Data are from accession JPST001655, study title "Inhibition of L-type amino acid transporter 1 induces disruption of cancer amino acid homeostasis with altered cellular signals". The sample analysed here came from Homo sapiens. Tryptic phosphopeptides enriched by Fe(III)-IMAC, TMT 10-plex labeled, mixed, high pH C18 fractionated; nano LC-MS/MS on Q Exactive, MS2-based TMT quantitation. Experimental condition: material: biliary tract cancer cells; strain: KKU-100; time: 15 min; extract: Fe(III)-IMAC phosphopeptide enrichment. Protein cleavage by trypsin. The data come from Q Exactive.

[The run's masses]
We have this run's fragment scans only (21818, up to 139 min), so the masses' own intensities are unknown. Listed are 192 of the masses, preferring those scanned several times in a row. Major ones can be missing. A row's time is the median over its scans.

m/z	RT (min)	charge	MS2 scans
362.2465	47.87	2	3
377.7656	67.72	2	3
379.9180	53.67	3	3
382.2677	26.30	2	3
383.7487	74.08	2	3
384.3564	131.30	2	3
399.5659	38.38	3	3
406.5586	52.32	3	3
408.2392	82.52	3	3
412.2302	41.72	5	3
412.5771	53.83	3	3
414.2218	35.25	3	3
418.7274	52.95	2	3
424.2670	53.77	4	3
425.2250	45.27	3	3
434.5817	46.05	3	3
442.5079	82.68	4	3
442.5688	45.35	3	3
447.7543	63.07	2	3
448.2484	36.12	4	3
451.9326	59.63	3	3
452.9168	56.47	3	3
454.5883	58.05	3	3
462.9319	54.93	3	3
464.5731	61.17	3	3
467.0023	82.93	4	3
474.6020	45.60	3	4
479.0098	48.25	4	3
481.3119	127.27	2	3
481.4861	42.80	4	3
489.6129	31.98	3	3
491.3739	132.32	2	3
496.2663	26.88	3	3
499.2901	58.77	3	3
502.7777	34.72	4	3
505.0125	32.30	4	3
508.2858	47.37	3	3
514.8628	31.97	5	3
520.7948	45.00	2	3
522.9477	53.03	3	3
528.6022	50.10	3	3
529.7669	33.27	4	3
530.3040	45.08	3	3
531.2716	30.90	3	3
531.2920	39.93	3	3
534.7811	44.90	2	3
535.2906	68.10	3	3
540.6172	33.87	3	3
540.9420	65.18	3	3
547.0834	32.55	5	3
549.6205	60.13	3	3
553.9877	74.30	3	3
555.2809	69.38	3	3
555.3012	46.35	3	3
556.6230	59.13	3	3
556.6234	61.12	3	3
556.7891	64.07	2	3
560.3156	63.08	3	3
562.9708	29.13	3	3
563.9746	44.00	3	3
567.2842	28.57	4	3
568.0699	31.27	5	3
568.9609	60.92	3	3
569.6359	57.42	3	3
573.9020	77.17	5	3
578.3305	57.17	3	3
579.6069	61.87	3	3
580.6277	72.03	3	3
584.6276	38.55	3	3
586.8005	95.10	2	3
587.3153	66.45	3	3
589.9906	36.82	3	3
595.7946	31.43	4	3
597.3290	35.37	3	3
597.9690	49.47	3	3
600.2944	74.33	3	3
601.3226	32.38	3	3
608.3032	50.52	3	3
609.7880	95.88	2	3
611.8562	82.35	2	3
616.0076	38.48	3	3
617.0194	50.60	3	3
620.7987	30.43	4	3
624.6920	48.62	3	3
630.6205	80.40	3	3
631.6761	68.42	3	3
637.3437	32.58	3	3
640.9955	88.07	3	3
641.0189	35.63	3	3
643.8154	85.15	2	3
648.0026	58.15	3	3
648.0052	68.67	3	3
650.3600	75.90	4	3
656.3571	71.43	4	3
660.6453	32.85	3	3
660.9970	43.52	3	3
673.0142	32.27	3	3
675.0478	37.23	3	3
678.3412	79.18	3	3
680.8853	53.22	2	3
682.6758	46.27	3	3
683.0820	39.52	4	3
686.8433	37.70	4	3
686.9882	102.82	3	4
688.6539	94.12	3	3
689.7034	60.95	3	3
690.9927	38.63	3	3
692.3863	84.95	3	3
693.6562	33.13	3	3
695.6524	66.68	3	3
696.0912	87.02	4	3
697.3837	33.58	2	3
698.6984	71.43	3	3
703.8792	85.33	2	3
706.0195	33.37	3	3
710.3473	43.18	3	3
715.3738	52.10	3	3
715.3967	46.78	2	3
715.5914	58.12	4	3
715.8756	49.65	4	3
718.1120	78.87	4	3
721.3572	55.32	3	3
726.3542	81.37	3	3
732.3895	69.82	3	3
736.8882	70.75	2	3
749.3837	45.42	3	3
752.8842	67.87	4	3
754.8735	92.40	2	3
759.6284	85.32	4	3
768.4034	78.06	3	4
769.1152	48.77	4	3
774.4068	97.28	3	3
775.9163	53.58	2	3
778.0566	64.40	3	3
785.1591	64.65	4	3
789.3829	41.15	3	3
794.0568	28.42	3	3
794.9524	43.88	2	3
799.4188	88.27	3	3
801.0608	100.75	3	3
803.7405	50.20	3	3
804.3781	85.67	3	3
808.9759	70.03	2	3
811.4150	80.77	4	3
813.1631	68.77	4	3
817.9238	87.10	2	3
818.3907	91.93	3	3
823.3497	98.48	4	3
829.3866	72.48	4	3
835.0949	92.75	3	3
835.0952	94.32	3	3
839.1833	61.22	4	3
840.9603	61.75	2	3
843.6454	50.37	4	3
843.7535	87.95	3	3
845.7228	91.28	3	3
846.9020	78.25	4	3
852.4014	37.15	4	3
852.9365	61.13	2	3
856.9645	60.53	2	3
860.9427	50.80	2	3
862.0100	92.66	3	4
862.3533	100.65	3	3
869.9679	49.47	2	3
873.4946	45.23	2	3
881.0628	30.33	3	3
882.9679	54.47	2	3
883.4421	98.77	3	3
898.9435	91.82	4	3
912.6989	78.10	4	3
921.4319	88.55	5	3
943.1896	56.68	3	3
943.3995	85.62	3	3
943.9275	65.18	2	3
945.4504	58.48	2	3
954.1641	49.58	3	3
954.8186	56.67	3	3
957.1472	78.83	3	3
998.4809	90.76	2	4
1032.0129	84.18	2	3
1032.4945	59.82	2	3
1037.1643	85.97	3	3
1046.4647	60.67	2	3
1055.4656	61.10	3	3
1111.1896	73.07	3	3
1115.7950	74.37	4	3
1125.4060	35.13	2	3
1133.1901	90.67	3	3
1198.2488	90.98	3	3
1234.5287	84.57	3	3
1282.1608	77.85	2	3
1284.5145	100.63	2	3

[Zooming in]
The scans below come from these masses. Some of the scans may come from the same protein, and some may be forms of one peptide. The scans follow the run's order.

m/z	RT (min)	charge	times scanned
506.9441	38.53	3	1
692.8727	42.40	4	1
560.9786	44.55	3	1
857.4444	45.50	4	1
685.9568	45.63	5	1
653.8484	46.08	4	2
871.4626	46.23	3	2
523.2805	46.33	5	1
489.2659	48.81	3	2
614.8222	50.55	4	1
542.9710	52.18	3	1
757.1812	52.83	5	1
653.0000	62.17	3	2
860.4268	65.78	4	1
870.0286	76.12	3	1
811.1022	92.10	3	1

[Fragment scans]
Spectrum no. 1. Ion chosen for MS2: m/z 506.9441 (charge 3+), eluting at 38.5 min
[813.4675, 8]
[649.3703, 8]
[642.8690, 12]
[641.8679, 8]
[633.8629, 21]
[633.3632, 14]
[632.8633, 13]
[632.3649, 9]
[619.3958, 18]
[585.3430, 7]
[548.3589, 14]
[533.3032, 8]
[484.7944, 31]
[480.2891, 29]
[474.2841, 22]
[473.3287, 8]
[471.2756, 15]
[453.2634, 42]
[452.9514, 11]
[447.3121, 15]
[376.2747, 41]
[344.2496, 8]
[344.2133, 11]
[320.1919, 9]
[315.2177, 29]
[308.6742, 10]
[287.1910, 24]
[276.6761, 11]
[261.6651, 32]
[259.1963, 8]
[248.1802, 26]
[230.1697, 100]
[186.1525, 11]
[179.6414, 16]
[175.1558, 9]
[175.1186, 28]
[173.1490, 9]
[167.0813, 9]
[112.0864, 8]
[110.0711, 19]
Labelled peaks: 376.2747 y1 +K(tmt), 447.3121 y2 +A, 548.3589 y3 +T, 619.3958 y4 +A, 533.3032 b2 +(tmt)-RM(ox), 308.6742 b3-98(2+), 474.2841 parent-98(3+), 112.0864 Imm-R-17, 230.1697 intact tag
Putative peptide: (tmt)-RM(ox)T(ph)SVATAK(tmt)
Estimated probability: 80%
Close rivals: (tmt)-RM(ox)TS(ph)VATAK(tmt), probability 5%
The doubt is over which residue is modified.
Protein: Low-density lipoprotein receptor-related protein 6 (LRP6, O75581)

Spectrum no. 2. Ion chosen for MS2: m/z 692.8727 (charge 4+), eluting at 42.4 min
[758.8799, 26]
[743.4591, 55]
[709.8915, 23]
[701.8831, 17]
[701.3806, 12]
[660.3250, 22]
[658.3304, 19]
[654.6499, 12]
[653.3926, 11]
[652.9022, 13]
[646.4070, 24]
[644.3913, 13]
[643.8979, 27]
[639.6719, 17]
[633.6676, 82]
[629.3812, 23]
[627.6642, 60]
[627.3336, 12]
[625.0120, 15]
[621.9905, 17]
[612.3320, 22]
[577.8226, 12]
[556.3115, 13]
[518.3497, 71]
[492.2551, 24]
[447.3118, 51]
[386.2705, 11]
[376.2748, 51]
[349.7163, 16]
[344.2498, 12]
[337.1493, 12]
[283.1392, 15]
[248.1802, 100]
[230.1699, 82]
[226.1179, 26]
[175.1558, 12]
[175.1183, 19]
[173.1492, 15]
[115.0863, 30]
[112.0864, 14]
Labelled peaks: 376.2748 y1 +K(tmt), 447.3118 y2 +A, 518.3497 y3 +A, 646.4070 y4 +Q, 743.4591 y5 +P, 386.2705 b1 +(tmt)-R, 758.8799 b11(2+), 629.3812 y4-17, 349.7163 b4-98(2+), 709.8915 b11-98(2+), 283.1392 internal PGQ, 112.0864 Imm-R-17, 230.1699 intact tag
Putative peptide: (tmt)-RRSS(ph)PSARPPDVPGQQPQAAK(tmt)
Estimated probability: 70%
Close rivals: (tmt)-RRS(ph)SPSARPPDVPGQQPQAAK(tmt), probability 20%
The doubt is over which residue is modified.
Protein: E3 ubiquitin-protein ligase ZFP91 (ZFP91, Q96JP5)

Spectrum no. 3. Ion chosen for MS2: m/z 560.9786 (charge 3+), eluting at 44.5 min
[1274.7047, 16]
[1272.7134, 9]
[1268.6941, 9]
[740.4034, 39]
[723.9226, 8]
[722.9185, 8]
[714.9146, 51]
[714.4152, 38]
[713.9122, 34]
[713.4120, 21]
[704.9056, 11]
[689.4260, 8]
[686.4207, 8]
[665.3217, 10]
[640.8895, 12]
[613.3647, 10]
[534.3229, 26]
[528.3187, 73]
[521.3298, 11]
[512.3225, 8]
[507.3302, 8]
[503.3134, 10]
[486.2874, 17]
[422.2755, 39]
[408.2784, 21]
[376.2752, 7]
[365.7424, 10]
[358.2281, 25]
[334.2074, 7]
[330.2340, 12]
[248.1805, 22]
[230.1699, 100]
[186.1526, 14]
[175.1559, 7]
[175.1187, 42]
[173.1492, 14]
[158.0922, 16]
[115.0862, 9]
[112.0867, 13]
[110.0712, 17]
Labelled peaks: 175.1187 y1 +R, 358.2281 b1 +(tmt)-Q, 486.2874 b2 +Q, 422.2755 b3(2+) +K(tmt), 521.3298 b5(2+) +PT, 158.0922 y1-17, 740.4034 y7-98, 613.3647 y9-98(2+), 512.3225 b5-18(2+), 640.8895 b8-98(2+), 330.2340 a1, 528.3187 parent-98(3+), 112.0867 Imm-R-17, 230.1699 intact tag
Putative peptide: (tmt)-QQK(tmt)PTLS(ph)GQR
Estimated probability: 60%
Close rivals: (tmt)-QQK(tmt)PT(ph)LSGQR, probability 40%
The doubt is over which residue is modified.
Protein: eIF5-mimic protein 2 (BZW1, Q7L1Q6)

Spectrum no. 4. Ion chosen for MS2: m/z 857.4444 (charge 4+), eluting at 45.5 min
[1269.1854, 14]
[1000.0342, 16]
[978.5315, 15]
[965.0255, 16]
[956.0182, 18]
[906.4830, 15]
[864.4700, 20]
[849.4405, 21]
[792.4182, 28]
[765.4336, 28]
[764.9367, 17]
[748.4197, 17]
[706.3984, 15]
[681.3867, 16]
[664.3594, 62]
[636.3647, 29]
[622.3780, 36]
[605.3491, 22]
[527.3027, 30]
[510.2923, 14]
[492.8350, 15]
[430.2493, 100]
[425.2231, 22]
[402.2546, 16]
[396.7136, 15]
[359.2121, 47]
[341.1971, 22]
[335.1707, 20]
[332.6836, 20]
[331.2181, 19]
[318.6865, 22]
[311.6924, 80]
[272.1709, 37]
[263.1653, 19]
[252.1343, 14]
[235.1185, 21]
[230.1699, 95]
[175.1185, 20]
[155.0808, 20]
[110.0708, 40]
Labelled peaks: 175.1185 y1 +R, 272.1709 y2 +P, 263.1653 y4(2+) +PR, 622.3780 y5 +P, 311.6924 y5(2+), 359.2121 b1 +(tmt)-E, 430.2493 b2 +A, 527.3027 b3 +P, 664.3594 b4 +H, 332.6836 b4(2+), 792.4182 b5 +Q, 396.7136 b5(2+), 849.4405 b6 +G, 425.2231 b6(2+), 764.9367 b10(2+), 510.2923 b10(3+), 1000.0342 b15(2+), 605.3491 y5-17, 748.4197 y7-98, 906.4830 y9-98, 331.2181 a1, 402.2546 a2, 636.3647 a4, 155.0808 internal GP, 235.1185 internal PH, 252.1343 internal GPP, 110.0708 Imm-H, 230.1699 intact tag, 765.4336 b10(2+) M+1
Putative peptide: (tmt)-EAPHQGPPQK(tmt)PSQSAPGPTASAGS(ph)PPRPR selected as M+1
Estimated probability: 98%
Protein: Zinc finger protein 575 (ZNF575, Q86XF7)

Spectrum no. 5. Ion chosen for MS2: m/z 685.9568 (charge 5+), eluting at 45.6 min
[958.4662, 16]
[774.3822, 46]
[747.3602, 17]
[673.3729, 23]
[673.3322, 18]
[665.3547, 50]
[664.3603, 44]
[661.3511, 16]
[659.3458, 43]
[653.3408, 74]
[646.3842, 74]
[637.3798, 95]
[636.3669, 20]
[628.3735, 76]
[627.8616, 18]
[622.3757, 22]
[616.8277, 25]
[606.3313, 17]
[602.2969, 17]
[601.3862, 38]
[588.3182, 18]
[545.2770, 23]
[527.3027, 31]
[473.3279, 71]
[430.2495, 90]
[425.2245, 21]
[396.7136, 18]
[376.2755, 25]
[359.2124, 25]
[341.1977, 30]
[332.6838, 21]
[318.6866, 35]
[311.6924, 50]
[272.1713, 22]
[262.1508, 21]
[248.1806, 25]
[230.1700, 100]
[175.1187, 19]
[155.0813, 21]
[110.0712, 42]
Labelled peaks: 175.1187 y1 +R, 272.1713 y2 +P, 622.3757 y5 +PPR, 311.6924 y5(2+), 359.2124 b1 +(tmt)-E, 430.2495 b2 +A, 527.3027 b3 +P, 664.3603 b4 +H, 332.6838 b4(2+), 396.7136 b5(2+) +Q, 425.2245 b6(2+) +G, 588.3182 y12-98(2+), 616.8277 y13-98(2+), 665.3547 y14-98(2+), 636.3669 a4, 110.0712 Imm-H, 230.1700 intact tag
Putative peptide: (tmt)-EAPHQGPPQK(tmt)PSQSAPGPTASAGS(ph)PPRPR
Estimated probability: 70%
Close rivals: (tmt)-EAPHQGPPQK(tmt)PSQSAPGPTAS(ph)AGSPPRPR, probability 10%; (tmt)-EAPHQGPPQK(tmt)PSQSAPGPT(ph)ASAGSPPRPR, probability 10%
The doubt is over which residue is modified.
Protein: Zinc finger protein 575 (ZNF575, Q86XF7)

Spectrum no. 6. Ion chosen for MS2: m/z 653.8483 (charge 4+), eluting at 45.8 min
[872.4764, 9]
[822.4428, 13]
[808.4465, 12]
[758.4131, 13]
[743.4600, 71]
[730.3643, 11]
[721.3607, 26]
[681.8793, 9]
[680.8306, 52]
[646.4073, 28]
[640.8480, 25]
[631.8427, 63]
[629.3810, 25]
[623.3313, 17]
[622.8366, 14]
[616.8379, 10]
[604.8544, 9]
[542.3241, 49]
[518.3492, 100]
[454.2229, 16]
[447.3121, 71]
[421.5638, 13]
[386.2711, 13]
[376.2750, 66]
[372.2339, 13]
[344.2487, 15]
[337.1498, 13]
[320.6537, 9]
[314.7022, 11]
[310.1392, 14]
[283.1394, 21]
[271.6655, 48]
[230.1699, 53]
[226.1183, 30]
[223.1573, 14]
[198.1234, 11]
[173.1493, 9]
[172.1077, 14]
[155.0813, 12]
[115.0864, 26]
Labelled peaks: 376.2750 y1 +K(tmt), 447.3121 y2 +A, 518.3492 y3 +A, 646.4073 y4 +Q, 743.4600 y5 +P, 372.2339 y5(2+), 386.2711 b1 +(tmt)-R, 320.6537 b3(2+) +SS(ph), 680.8306 b10(2+), 454.2229 b10(3+), 730.3643 b11(2+) +V, 629.3810 y4-17, 542.3241 b3-98, 271.6655 b3-98(2+), 631.8427 b10-98(2+), 721.3607 b11-18(2+), 758.4131 b13-98(2+), 822.4428 b14-98(2+), 155.0813 internal PG, 198.1234 internal QP-28, 226.1183 internal QP, 283.1394 internal PGQ, 310.1392 internal PPD, 230.1699 intact tag
Putative peptide: (tmt)-RSS(ph)PSARPPDVPGQQPQAAK(tmt)
Estimated probability: 90%
Close rivals: (tmt)-RS(ph)SPSARPPDVPGQQPQAAK(tmt), probability 10%
The doubt is over which residue is modified.
Protein: E3 ubiquitin-protein ligase ZFP91 (ZFP91, Q96JP5)

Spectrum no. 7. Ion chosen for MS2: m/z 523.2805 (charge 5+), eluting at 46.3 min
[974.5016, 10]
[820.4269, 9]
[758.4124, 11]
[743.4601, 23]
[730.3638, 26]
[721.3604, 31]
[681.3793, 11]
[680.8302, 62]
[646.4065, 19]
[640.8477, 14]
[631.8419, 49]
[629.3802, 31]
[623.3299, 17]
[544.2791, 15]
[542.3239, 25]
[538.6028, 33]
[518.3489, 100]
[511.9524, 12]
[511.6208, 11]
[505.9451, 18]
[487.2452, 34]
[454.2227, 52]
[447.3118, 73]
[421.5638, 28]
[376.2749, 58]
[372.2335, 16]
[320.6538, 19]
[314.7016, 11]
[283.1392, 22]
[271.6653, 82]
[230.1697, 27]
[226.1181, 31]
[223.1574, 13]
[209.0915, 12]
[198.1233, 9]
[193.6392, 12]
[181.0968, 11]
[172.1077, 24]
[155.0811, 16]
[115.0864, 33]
Same neutral mass as scan 6, in a different charge state. Shared peaks include that scan's b10(3+), b11(2+), y1, y2, y3, y4, y5 and y5(2+).
Labelled peaks: 376.2749 y1 +K(tmt), 447.3118 y2 +A, 518.3489 y3 +A, 646.4065 y4 +Q, 743.4601 y5 +P, 372.2335 y5(2+), 193.6392 b1(2+) +(tmt)-R, 320.6538 b3(2+) +SS(ph), 680.8302 b10(2+), 454.2227 b10(3+), 730.3638 b11(2+) +V, 487.2452 b11(3+), 538.6028 b13(3+) +PG, 629.3802 y4-17, 542.3239 b3-98, 271.6653 b3-98(2+), 631.8419 b10-98(2+), 681.3793 b11-98(2+), 721.3604 b11-18(2+), 758.4124 b13-98(2+), 155.0811 internal PG, 198.1233 internal QP-28, 226.1181 internal QP, 283.1392 internal PGQ, 230.1697 intact tag
Putative peptide: (tmt)-RSS(ph)PSARPPDVPGQQPQAAK(tmt)
Estimated probability: 85%
Close rivals: (tmt)-RS(ph)SPSARPPDVPGQQPQAAK(tmt), probability 10%
The doubt is over which residue is modified.
Protein: E3 ubiquitin-protein ligase ZFP91 (ZFP91, Q96JP5)

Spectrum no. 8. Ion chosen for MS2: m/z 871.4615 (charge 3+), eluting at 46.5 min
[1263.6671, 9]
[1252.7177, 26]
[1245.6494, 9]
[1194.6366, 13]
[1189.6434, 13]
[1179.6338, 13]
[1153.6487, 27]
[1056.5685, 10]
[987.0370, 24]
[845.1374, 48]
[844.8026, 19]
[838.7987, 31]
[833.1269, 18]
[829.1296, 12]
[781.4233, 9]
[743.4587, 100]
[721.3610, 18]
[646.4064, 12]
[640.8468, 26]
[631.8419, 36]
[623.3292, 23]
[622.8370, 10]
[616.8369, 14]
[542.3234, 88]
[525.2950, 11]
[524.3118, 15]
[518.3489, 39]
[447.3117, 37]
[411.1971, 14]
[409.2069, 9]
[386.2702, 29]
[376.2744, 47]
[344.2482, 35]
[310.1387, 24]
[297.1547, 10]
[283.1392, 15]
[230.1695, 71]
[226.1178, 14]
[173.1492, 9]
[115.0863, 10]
The same neutral mass as scan 6, in a different charge state. The peaks in common include that scan's b1, y1, y2, y3, y4 and y5.
Labelled peaks: 376.2744 y1 +K(tmt), 447.3117 y2 +A, 518.3489 y3 +A, 646.4064 y4 +Q, 743.4587 y5 +P, 1153.6487 y9, 1252.7177 y10 +V, 781.4233 y13(2+) +PPD, 987.0370 y17(2+), 386.2702 b1 +(tmt)-R, 542.3234 b3-98, 631.8419 b10-98(2+), 721.3610 b11-18(2+), 838.7987 parent-98(3+), 226.1178 internal QP, 283.1392 internal PGQ, 297.1547 internal PQA, 310.1387 internal PPD, 409.2069 internal PPDV, 411.1971 internal PGQQ, 230.1695 intact tag
Putative peptide: (tmt)-RSS(ph)PSARPPDVPGQQPQAAK(tmt)
Estimated probability: 90%
Protein: E3 ubiquitin-protein ligase ZFP91 (ZFP91, Q96JP5)

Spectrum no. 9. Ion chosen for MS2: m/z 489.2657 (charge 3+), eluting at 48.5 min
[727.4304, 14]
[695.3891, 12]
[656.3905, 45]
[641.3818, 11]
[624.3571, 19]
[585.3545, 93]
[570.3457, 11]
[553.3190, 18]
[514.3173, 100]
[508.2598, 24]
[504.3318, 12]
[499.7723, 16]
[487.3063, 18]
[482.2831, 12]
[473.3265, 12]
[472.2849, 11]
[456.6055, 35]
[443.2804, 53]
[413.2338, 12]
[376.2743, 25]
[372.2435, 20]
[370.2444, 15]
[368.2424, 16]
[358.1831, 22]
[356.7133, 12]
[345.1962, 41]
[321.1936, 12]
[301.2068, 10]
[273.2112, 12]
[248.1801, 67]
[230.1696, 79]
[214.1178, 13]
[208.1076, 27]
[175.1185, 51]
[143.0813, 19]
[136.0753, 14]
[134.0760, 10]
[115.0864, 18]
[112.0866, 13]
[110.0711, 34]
Labelled peaks: 175.1185 y1 +R, 301.2068 b1 +(tmt)-A, 372.2435 b2 +A, 443.2804 b3 +A, 514.3173 b4 +A, 585.3545 b5 +A, 656.3905 b6 +A, 727.4304 b7 +A, 570.3457 y5-98, 641.3818 y6-98, 321.1936 y6-98(2+), 356.7133 y7-98(2+), 273.2112 a1, 456.6055 parent-98(3+), 115.0864 internal AA-28, 143.0813 internal AA, 214.1178 internal AAA, 112.0866 Imm-R-17, 230.1696 intact tag
Putative peptide: (tmt)-AAAAAAAAAVS(ph)RR
Estimated probability: 99%
Protein: E3 ubiquitin-protein ligase ZFP91 (ZFP91, Q96JP5)

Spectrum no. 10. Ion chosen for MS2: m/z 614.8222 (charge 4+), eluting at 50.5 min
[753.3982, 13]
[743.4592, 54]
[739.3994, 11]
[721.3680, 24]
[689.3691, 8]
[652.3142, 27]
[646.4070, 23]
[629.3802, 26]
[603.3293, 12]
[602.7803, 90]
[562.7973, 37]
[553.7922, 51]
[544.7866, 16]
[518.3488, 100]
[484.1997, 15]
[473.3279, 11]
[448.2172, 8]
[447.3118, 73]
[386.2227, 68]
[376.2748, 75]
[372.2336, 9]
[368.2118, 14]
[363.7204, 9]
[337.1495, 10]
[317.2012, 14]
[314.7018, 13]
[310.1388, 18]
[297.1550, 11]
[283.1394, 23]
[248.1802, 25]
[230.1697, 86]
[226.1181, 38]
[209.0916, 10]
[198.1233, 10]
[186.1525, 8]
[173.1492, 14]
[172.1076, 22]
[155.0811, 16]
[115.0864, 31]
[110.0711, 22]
Relative to scan 8, this peptide measures about 156.10 Da lighter. The peaks in common include that scan's y1, y2, y3, y4 and y5.
Labelled peaks: 376.2748 y1 +K(tmt), 447.3118 y2 +A, 518.3488 y3 +A, 646.4070 y4 +Q, 743.4592 y5 +P, 372.2336 y5(2+), 317.2012 b1 +(tmt)-S, 484.1997 b2 +S(ph), 448.2172 b6(2+), 602.7803 b9(2+) +PPD, 652.3142 b10(2+) +V, 629.3802 y4-17, 363.7204 y5-17(2+), 386.2227 b2-98, 553.7922 b9-98(2+), 603.3293 b10-98(2+), 155.0811 internal PG, 198.1233 internal QP-28, 226.1181 internal QP, 283.1394 internal PGQ, 297.1550 internal PQA, 310.1388 internal PPD, 230.1697 intact tag
Putative peptide: (tmt)-SS(ph)PSARPPDVPGQQPQAAK(tmt)
Estimated probability: 95%
Protein: E3 ubiquitin-protein ligase ZFP91 (ZFP91, Q96JP5)

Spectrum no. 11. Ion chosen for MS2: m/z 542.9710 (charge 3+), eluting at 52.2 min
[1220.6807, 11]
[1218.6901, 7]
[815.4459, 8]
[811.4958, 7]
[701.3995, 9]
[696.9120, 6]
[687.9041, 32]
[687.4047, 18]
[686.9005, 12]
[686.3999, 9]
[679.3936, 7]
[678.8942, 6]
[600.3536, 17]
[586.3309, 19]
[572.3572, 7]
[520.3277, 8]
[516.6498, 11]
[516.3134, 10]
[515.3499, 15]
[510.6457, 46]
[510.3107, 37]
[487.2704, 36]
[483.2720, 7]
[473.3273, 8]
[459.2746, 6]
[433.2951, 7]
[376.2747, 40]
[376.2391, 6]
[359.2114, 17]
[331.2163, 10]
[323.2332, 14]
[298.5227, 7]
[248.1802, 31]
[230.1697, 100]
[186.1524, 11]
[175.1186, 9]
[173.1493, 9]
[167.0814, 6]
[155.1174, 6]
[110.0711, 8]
Labelled peaks: 376.2747 y1 +K(tmt), 323.2332 y3(2+) +IR, 359.2114 b1 +(tmt)-E, 487.2704 b2 +Q, 600.3536 b3 +L, 701.3995 b4 +T, 815.4459 b5 +N, 515.3499 y2-17, 331.2163 a1, 459.2746 a2, 572.3572 a3, 510.3107 parent-98(3+), 230.1697 intact tag, 510.6457 parent-98(3+) M+1
Putative peptide: (tmt)-EQLTNS(ph)IRK(tmt)
Estimated probability: 98%
Protein: Afadin- and alpha-actinin-binding protein (SSX2IP, Q9Y2D8)

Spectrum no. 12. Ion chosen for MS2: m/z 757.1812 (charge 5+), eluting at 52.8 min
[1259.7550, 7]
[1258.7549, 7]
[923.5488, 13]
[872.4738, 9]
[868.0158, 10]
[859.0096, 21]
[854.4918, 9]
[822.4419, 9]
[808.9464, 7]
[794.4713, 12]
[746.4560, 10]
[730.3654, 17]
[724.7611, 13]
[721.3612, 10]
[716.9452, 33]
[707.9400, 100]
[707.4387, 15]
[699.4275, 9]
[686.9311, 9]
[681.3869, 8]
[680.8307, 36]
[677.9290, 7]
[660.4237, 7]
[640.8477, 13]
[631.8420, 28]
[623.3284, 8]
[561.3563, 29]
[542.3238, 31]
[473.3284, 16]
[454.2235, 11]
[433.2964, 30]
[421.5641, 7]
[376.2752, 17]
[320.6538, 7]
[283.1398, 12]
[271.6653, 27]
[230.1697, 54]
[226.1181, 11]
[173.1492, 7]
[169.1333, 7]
Relative to scan 7, this peptide measures about 1169.50 Da heavier. Recurring here: scan 7's b3(2+), b10(2+), b10(3+), b11(2+) and y1.
Labelled peaks: 376.2752 y1 +K(tmt), 433.2964 y2 +G, 561.3563 y3 +Q, 660.4237 y4 +V, 320.6538 b3(2+) +(tmt)-RSS(ph), 680.8307 b10(2+), 454.2235 b10(3+), 730.3654 b11(2+) +V, 923.5488 y7-98, 542.3238 b3-98, 271.6653 b3-98(2+), 631.8420 b10-98(2+), 721.3612 b11-18(2+), 822.4419 b14-98(2+), 226.1181 internal QP, 283.1398 internal PGQ, 230.1697 intact tag
Putative peptide: (tmt)-RSS(ph)PSARPPDVPGQQPQAAK(tmt)S(ph)PS(ph)PVQGK(tmt)
Estimated probability: 75%
Close rivals: (tmt)-RS(ph)SPSARPPDVPGQQPQAAK(tmt)S(ph)PS(ph)PVQGK(tmt), probability 10%; something unlisted, probability 15%
The doubt is over which residue is modified.
Protein: E3 ubiquitin-protein ligase ZFP91 (ZFP91, Q96JP5)

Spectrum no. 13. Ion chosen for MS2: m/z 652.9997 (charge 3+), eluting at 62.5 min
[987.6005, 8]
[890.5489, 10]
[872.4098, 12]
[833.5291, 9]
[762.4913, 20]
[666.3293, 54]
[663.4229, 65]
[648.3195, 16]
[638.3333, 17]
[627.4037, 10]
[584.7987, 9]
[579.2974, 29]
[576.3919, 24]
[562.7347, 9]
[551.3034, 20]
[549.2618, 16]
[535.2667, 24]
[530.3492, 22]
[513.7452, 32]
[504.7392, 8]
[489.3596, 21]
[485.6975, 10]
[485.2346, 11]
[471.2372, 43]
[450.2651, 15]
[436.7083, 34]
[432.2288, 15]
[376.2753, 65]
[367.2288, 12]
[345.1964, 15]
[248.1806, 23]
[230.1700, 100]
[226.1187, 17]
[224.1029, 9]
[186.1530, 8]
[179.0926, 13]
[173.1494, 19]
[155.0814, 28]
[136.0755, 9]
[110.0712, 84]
Labelled peaks: 376.2753 y1 +K(tmt), 489.3596 y2 +L, 576.3919 y3 +S, 663.4229 y4 +S, 762.4913 y5 +V, 833.5291 y6 +A, 890.5489 y7 +G, 987.6005 y8 +P, 345.1964 b1 +(tmt)-D, 432.2288 b2 +S, 579.2974 b3 +F, 666.3293 b4 +S, 485.6975 b6(2+) +HS(ph), 562.7347 b8(2+) +PG, 648.3195 b4-18, 872.4098 b6-98, 436.7083 b6-98(2+), 485.2346 b7-98(2+), 513.7452 b8-98(2+), 549.2618 b9-98(2+), 551.3034 a3, 638.3333 a4, 155.0814 internal PG, 226.1187 internal PGA, 110.0712 Imm-H, 230.1700 intact tag
Putative peptide: (tmt)-DSFSHS(ph)PGAVSSLK(tmt)
Estimated probability: 98%
Protein: WD repeat and coiled-coil-containing protein (WDCP, Q9H6R7)

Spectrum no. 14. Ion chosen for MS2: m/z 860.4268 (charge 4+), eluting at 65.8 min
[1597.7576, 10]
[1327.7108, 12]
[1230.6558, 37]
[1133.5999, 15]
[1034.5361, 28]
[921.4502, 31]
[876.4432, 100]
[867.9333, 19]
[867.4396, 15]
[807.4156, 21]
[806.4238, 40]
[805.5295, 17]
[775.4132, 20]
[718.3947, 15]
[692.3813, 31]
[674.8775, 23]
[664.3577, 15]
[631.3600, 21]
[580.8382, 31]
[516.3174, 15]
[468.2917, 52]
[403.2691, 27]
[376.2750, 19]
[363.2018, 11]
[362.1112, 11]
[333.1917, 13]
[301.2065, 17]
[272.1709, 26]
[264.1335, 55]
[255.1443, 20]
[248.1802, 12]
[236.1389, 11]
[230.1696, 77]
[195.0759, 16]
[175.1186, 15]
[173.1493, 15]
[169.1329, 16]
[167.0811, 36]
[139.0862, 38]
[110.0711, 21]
Labelled peaks: 175.1186 y1 +R, 272.1709 y2 +P, 468.2917 y4 +PV, 692.3813 y6 +SH, 806.4238 y7 +N, 301.2065 b1 +(tmt)-A, 805.5295 b3 +FK(tmt), 403.2691 b3(2+), 516.3174 b5(2+) +PE, 580.8382 b6(2+) +E, 631.3600 b7(2+) +T, 674.8775 b8(2+) +S, 718.3947 b9(2+) +S, 775.4132 b10(2+) +N, 876.4432 b12(2+) +SD, 255.1443 y2-17, 867.4396 b12-18(2+), 867.9333 b12-17(2+), 362.1112 internal PPS(ph), 110.0711 Imm-H, 230.1696 intact tag
Putative peptide: (tmt)-AFK(tmt)PEETSSNSDPPS(ph)PPVLNNSHPVPR
Estimated probability: 85%
Close rivals: (tmt)-AFK(tmt)PEETSSNS(ph)DPPSPPVLNNSHPVPR, probability 5%
The doubt is over which residue is modified.
Protein: Zinc finger C3H1 domain-containing protein (ZFC3H1, O60293)

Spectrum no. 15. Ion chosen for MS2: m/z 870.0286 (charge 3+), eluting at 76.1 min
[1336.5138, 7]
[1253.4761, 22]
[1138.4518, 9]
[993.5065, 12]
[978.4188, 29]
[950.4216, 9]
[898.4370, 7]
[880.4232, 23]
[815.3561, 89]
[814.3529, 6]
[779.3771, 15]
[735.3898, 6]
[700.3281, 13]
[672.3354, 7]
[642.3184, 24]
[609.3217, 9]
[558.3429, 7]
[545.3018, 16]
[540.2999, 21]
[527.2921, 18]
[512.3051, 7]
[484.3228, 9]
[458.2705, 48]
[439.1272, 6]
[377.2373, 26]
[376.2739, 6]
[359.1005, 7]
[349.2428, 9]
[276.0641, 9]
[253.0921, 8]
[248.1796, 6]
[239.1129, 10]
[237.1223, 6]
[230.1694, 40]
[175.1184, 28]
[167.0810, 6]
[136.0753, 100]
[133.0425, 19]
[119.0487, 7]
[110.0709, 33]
Labelled peaks: 175.1184 y1 +R, 458.2705 y4 +PSV, 377.2373 b1 +(tmt)-F, 540.2999 b2 +Y, 700.3281 b3 +C(cam), 815.3561 b4 +D, 978.4188 b5 +Y, 1138.4518 b6 +C(cam), 1253.4761 b7 +D, 527.2921 y5-98, 642.3184 y6-98, 779.3771 y7-98, 880.4232 y8-98, 993.5065 y9-98, 1336.5138 b8-18, 349.2428 a1, 512.3051 a2, 672.3354 a3, 950.4216 a5, 239.1129 internal TH, 253.0921 internal HD, 276.0641 internal C(cam)D, 439.1272 internal YC(cam)D, 110.0709 Imm-H, 133.0425 Imm-C(cam), 136.0753 Imm-Y, 230.1694 intact tag
Putative peptide: (tmt)-FYC(cam)DYC(cam)DTYLTHDS(ph)PSVR
Estimated probability: 99%
Protein: U1 small nuclear ribonucleoprotein C (SNRPC, P09234)

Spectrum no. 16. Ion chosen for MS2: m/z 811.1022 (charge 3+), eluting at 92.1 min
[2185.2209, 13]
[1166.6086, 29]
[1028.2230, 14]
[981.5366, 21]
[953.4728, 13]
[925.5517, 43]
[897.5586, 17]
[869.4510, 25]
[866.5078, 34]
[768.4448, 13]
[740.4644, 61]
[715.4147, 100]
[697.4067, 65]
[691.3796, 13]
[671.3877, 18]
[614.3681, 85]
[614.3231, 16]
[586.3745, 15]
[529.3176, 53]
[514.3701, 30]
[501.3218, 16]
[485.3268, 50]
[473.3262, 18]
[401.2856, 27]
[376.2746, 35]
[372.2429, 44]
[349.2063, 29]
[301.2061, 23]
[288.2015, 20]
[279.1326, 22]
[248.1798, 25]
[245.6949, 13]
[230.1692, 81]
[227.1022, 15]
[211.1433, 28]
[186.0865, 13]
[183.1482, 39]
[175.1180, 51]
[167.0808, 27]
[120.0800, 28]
Labelled peaks: 175.1180 y1 +R, 288.2015 y2 +I, 401.2856 y3 +L, 514.3701 y4 +L, 740.4644 y6 +PE, 301.2061 b1 +(tmt)-A, 372.2429 b2 +A, 485.3268 b3 +L, 614.3681 b4 +E, 715.4147 b5 +T, 925.5517 b7 +PI, 866.5078 y8-98, 981.5366 y9-98, 1166.6086 y11-98, 697.4067 b5-18, 586.3745 a4, 897.5586 a7, 183.1482 internal PI-28, 186.0865 internal QG, 211.1433 internal PI, 227.1022 internal PE, 230.1692 intact tag
Putative peptide: (tmt)-AALETPIIQGQDGS(ph)PELLIR selected as M+1
Estimated probability: 98%
Protein: Cullin-9 (CUL9, Q8IWT3)

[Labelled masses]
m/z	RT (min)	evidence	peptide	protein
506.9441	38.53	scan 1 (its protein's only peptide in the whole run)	(tmt)-RM(ox)T(ph)SVATAK(tmt) (site uncertain)	LRP6 (rests on one peptide)
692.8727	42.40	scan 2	(tmt)-RRSS(ph)PSARPPDVPGQQPQAAK(tmt) (site uncertain)	ZFP91
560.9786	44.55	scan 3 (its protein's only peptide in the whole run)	(tmt)-QQK(tmt)PTLS(ph)GQR (site uncertain)	BZW1 (rests on one peptide)
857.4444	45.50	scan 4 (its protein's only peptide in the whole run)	(tmt)-EAPHQGPPQK(tmt)PSQSAPGPTASAGS(ph)PPRPR selected as M+1	ZNF575 (rests on one peptide)
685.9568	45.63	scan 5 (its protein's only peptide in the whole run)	(tmt)-EAPHQGPPQK(tmt)PSQSAPGPTASAGS(ph)PPRPR (site uncertain)	ZNF575 (rests on one peptide)
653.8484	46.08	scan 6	(tmt)-RSS(ph)PSARPPDVPGQQPQAAK(tmt) (site uncertain)	ZFP91
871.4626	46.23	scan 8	(tmt)-RSS(ph)PSARPPDVPGQQPQAAK(tmt)	ZFP91
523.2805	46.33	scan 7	(tmt)-RSS(ph)PSARPPDVPGQQPQAAK(tmt) (site uncertain)	ZFP91
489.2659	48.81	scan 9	(tmt)-AAAAAAAAAVS(ph)RR	ZFP91
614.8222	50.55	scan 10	(tmt)-SS(ph)PSARPPDVPGQQPQAAK(tmt)	ZFP91
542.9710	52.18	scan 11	(tmt)-EQLTNS(ph)IRK(tmt)	SSX2IP
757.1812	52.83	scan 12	(tmt)-RSS(ph)PSARPPDVPGQQPQAAK(tmt)S(ph)PS(ph)PVQGK(tmt) (site uncertain)	ZFP91
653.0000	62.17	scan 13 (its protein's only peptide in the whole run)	(tmt)-DSFSHS(ph)PGAVSSLK(tmt)	WDCP (rests on one peptide)
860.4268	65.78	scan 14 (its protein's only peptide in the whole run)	(tmt)-AFK(tmt)PEETSSNSDPPS(ph)PPVLNNSHPVPR (site uncertain)	ZFC3H1 (rests on one peptide)
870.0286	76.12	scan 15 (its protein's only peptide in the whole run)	(tmt)-FYC(cam)DYC(cam)DTYLTHDS(ph)PSVR	SNRPC (rests on one peptide)
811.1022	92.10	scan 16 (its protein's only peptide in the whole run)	(tmt)-AALETPIIQGQDGS(ph)PELLIR selected as M+1	CUL9 (rests on one peptide)

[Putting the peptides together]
- Scans 2, 6, 7, 8, 9, 10 and 12: 5 peptides of E3 ubiquitin-protein ligase ZFP91 (ZFP91, Q96JP5). These scans cover residues 59-71 and 80-108 of its 570 residues.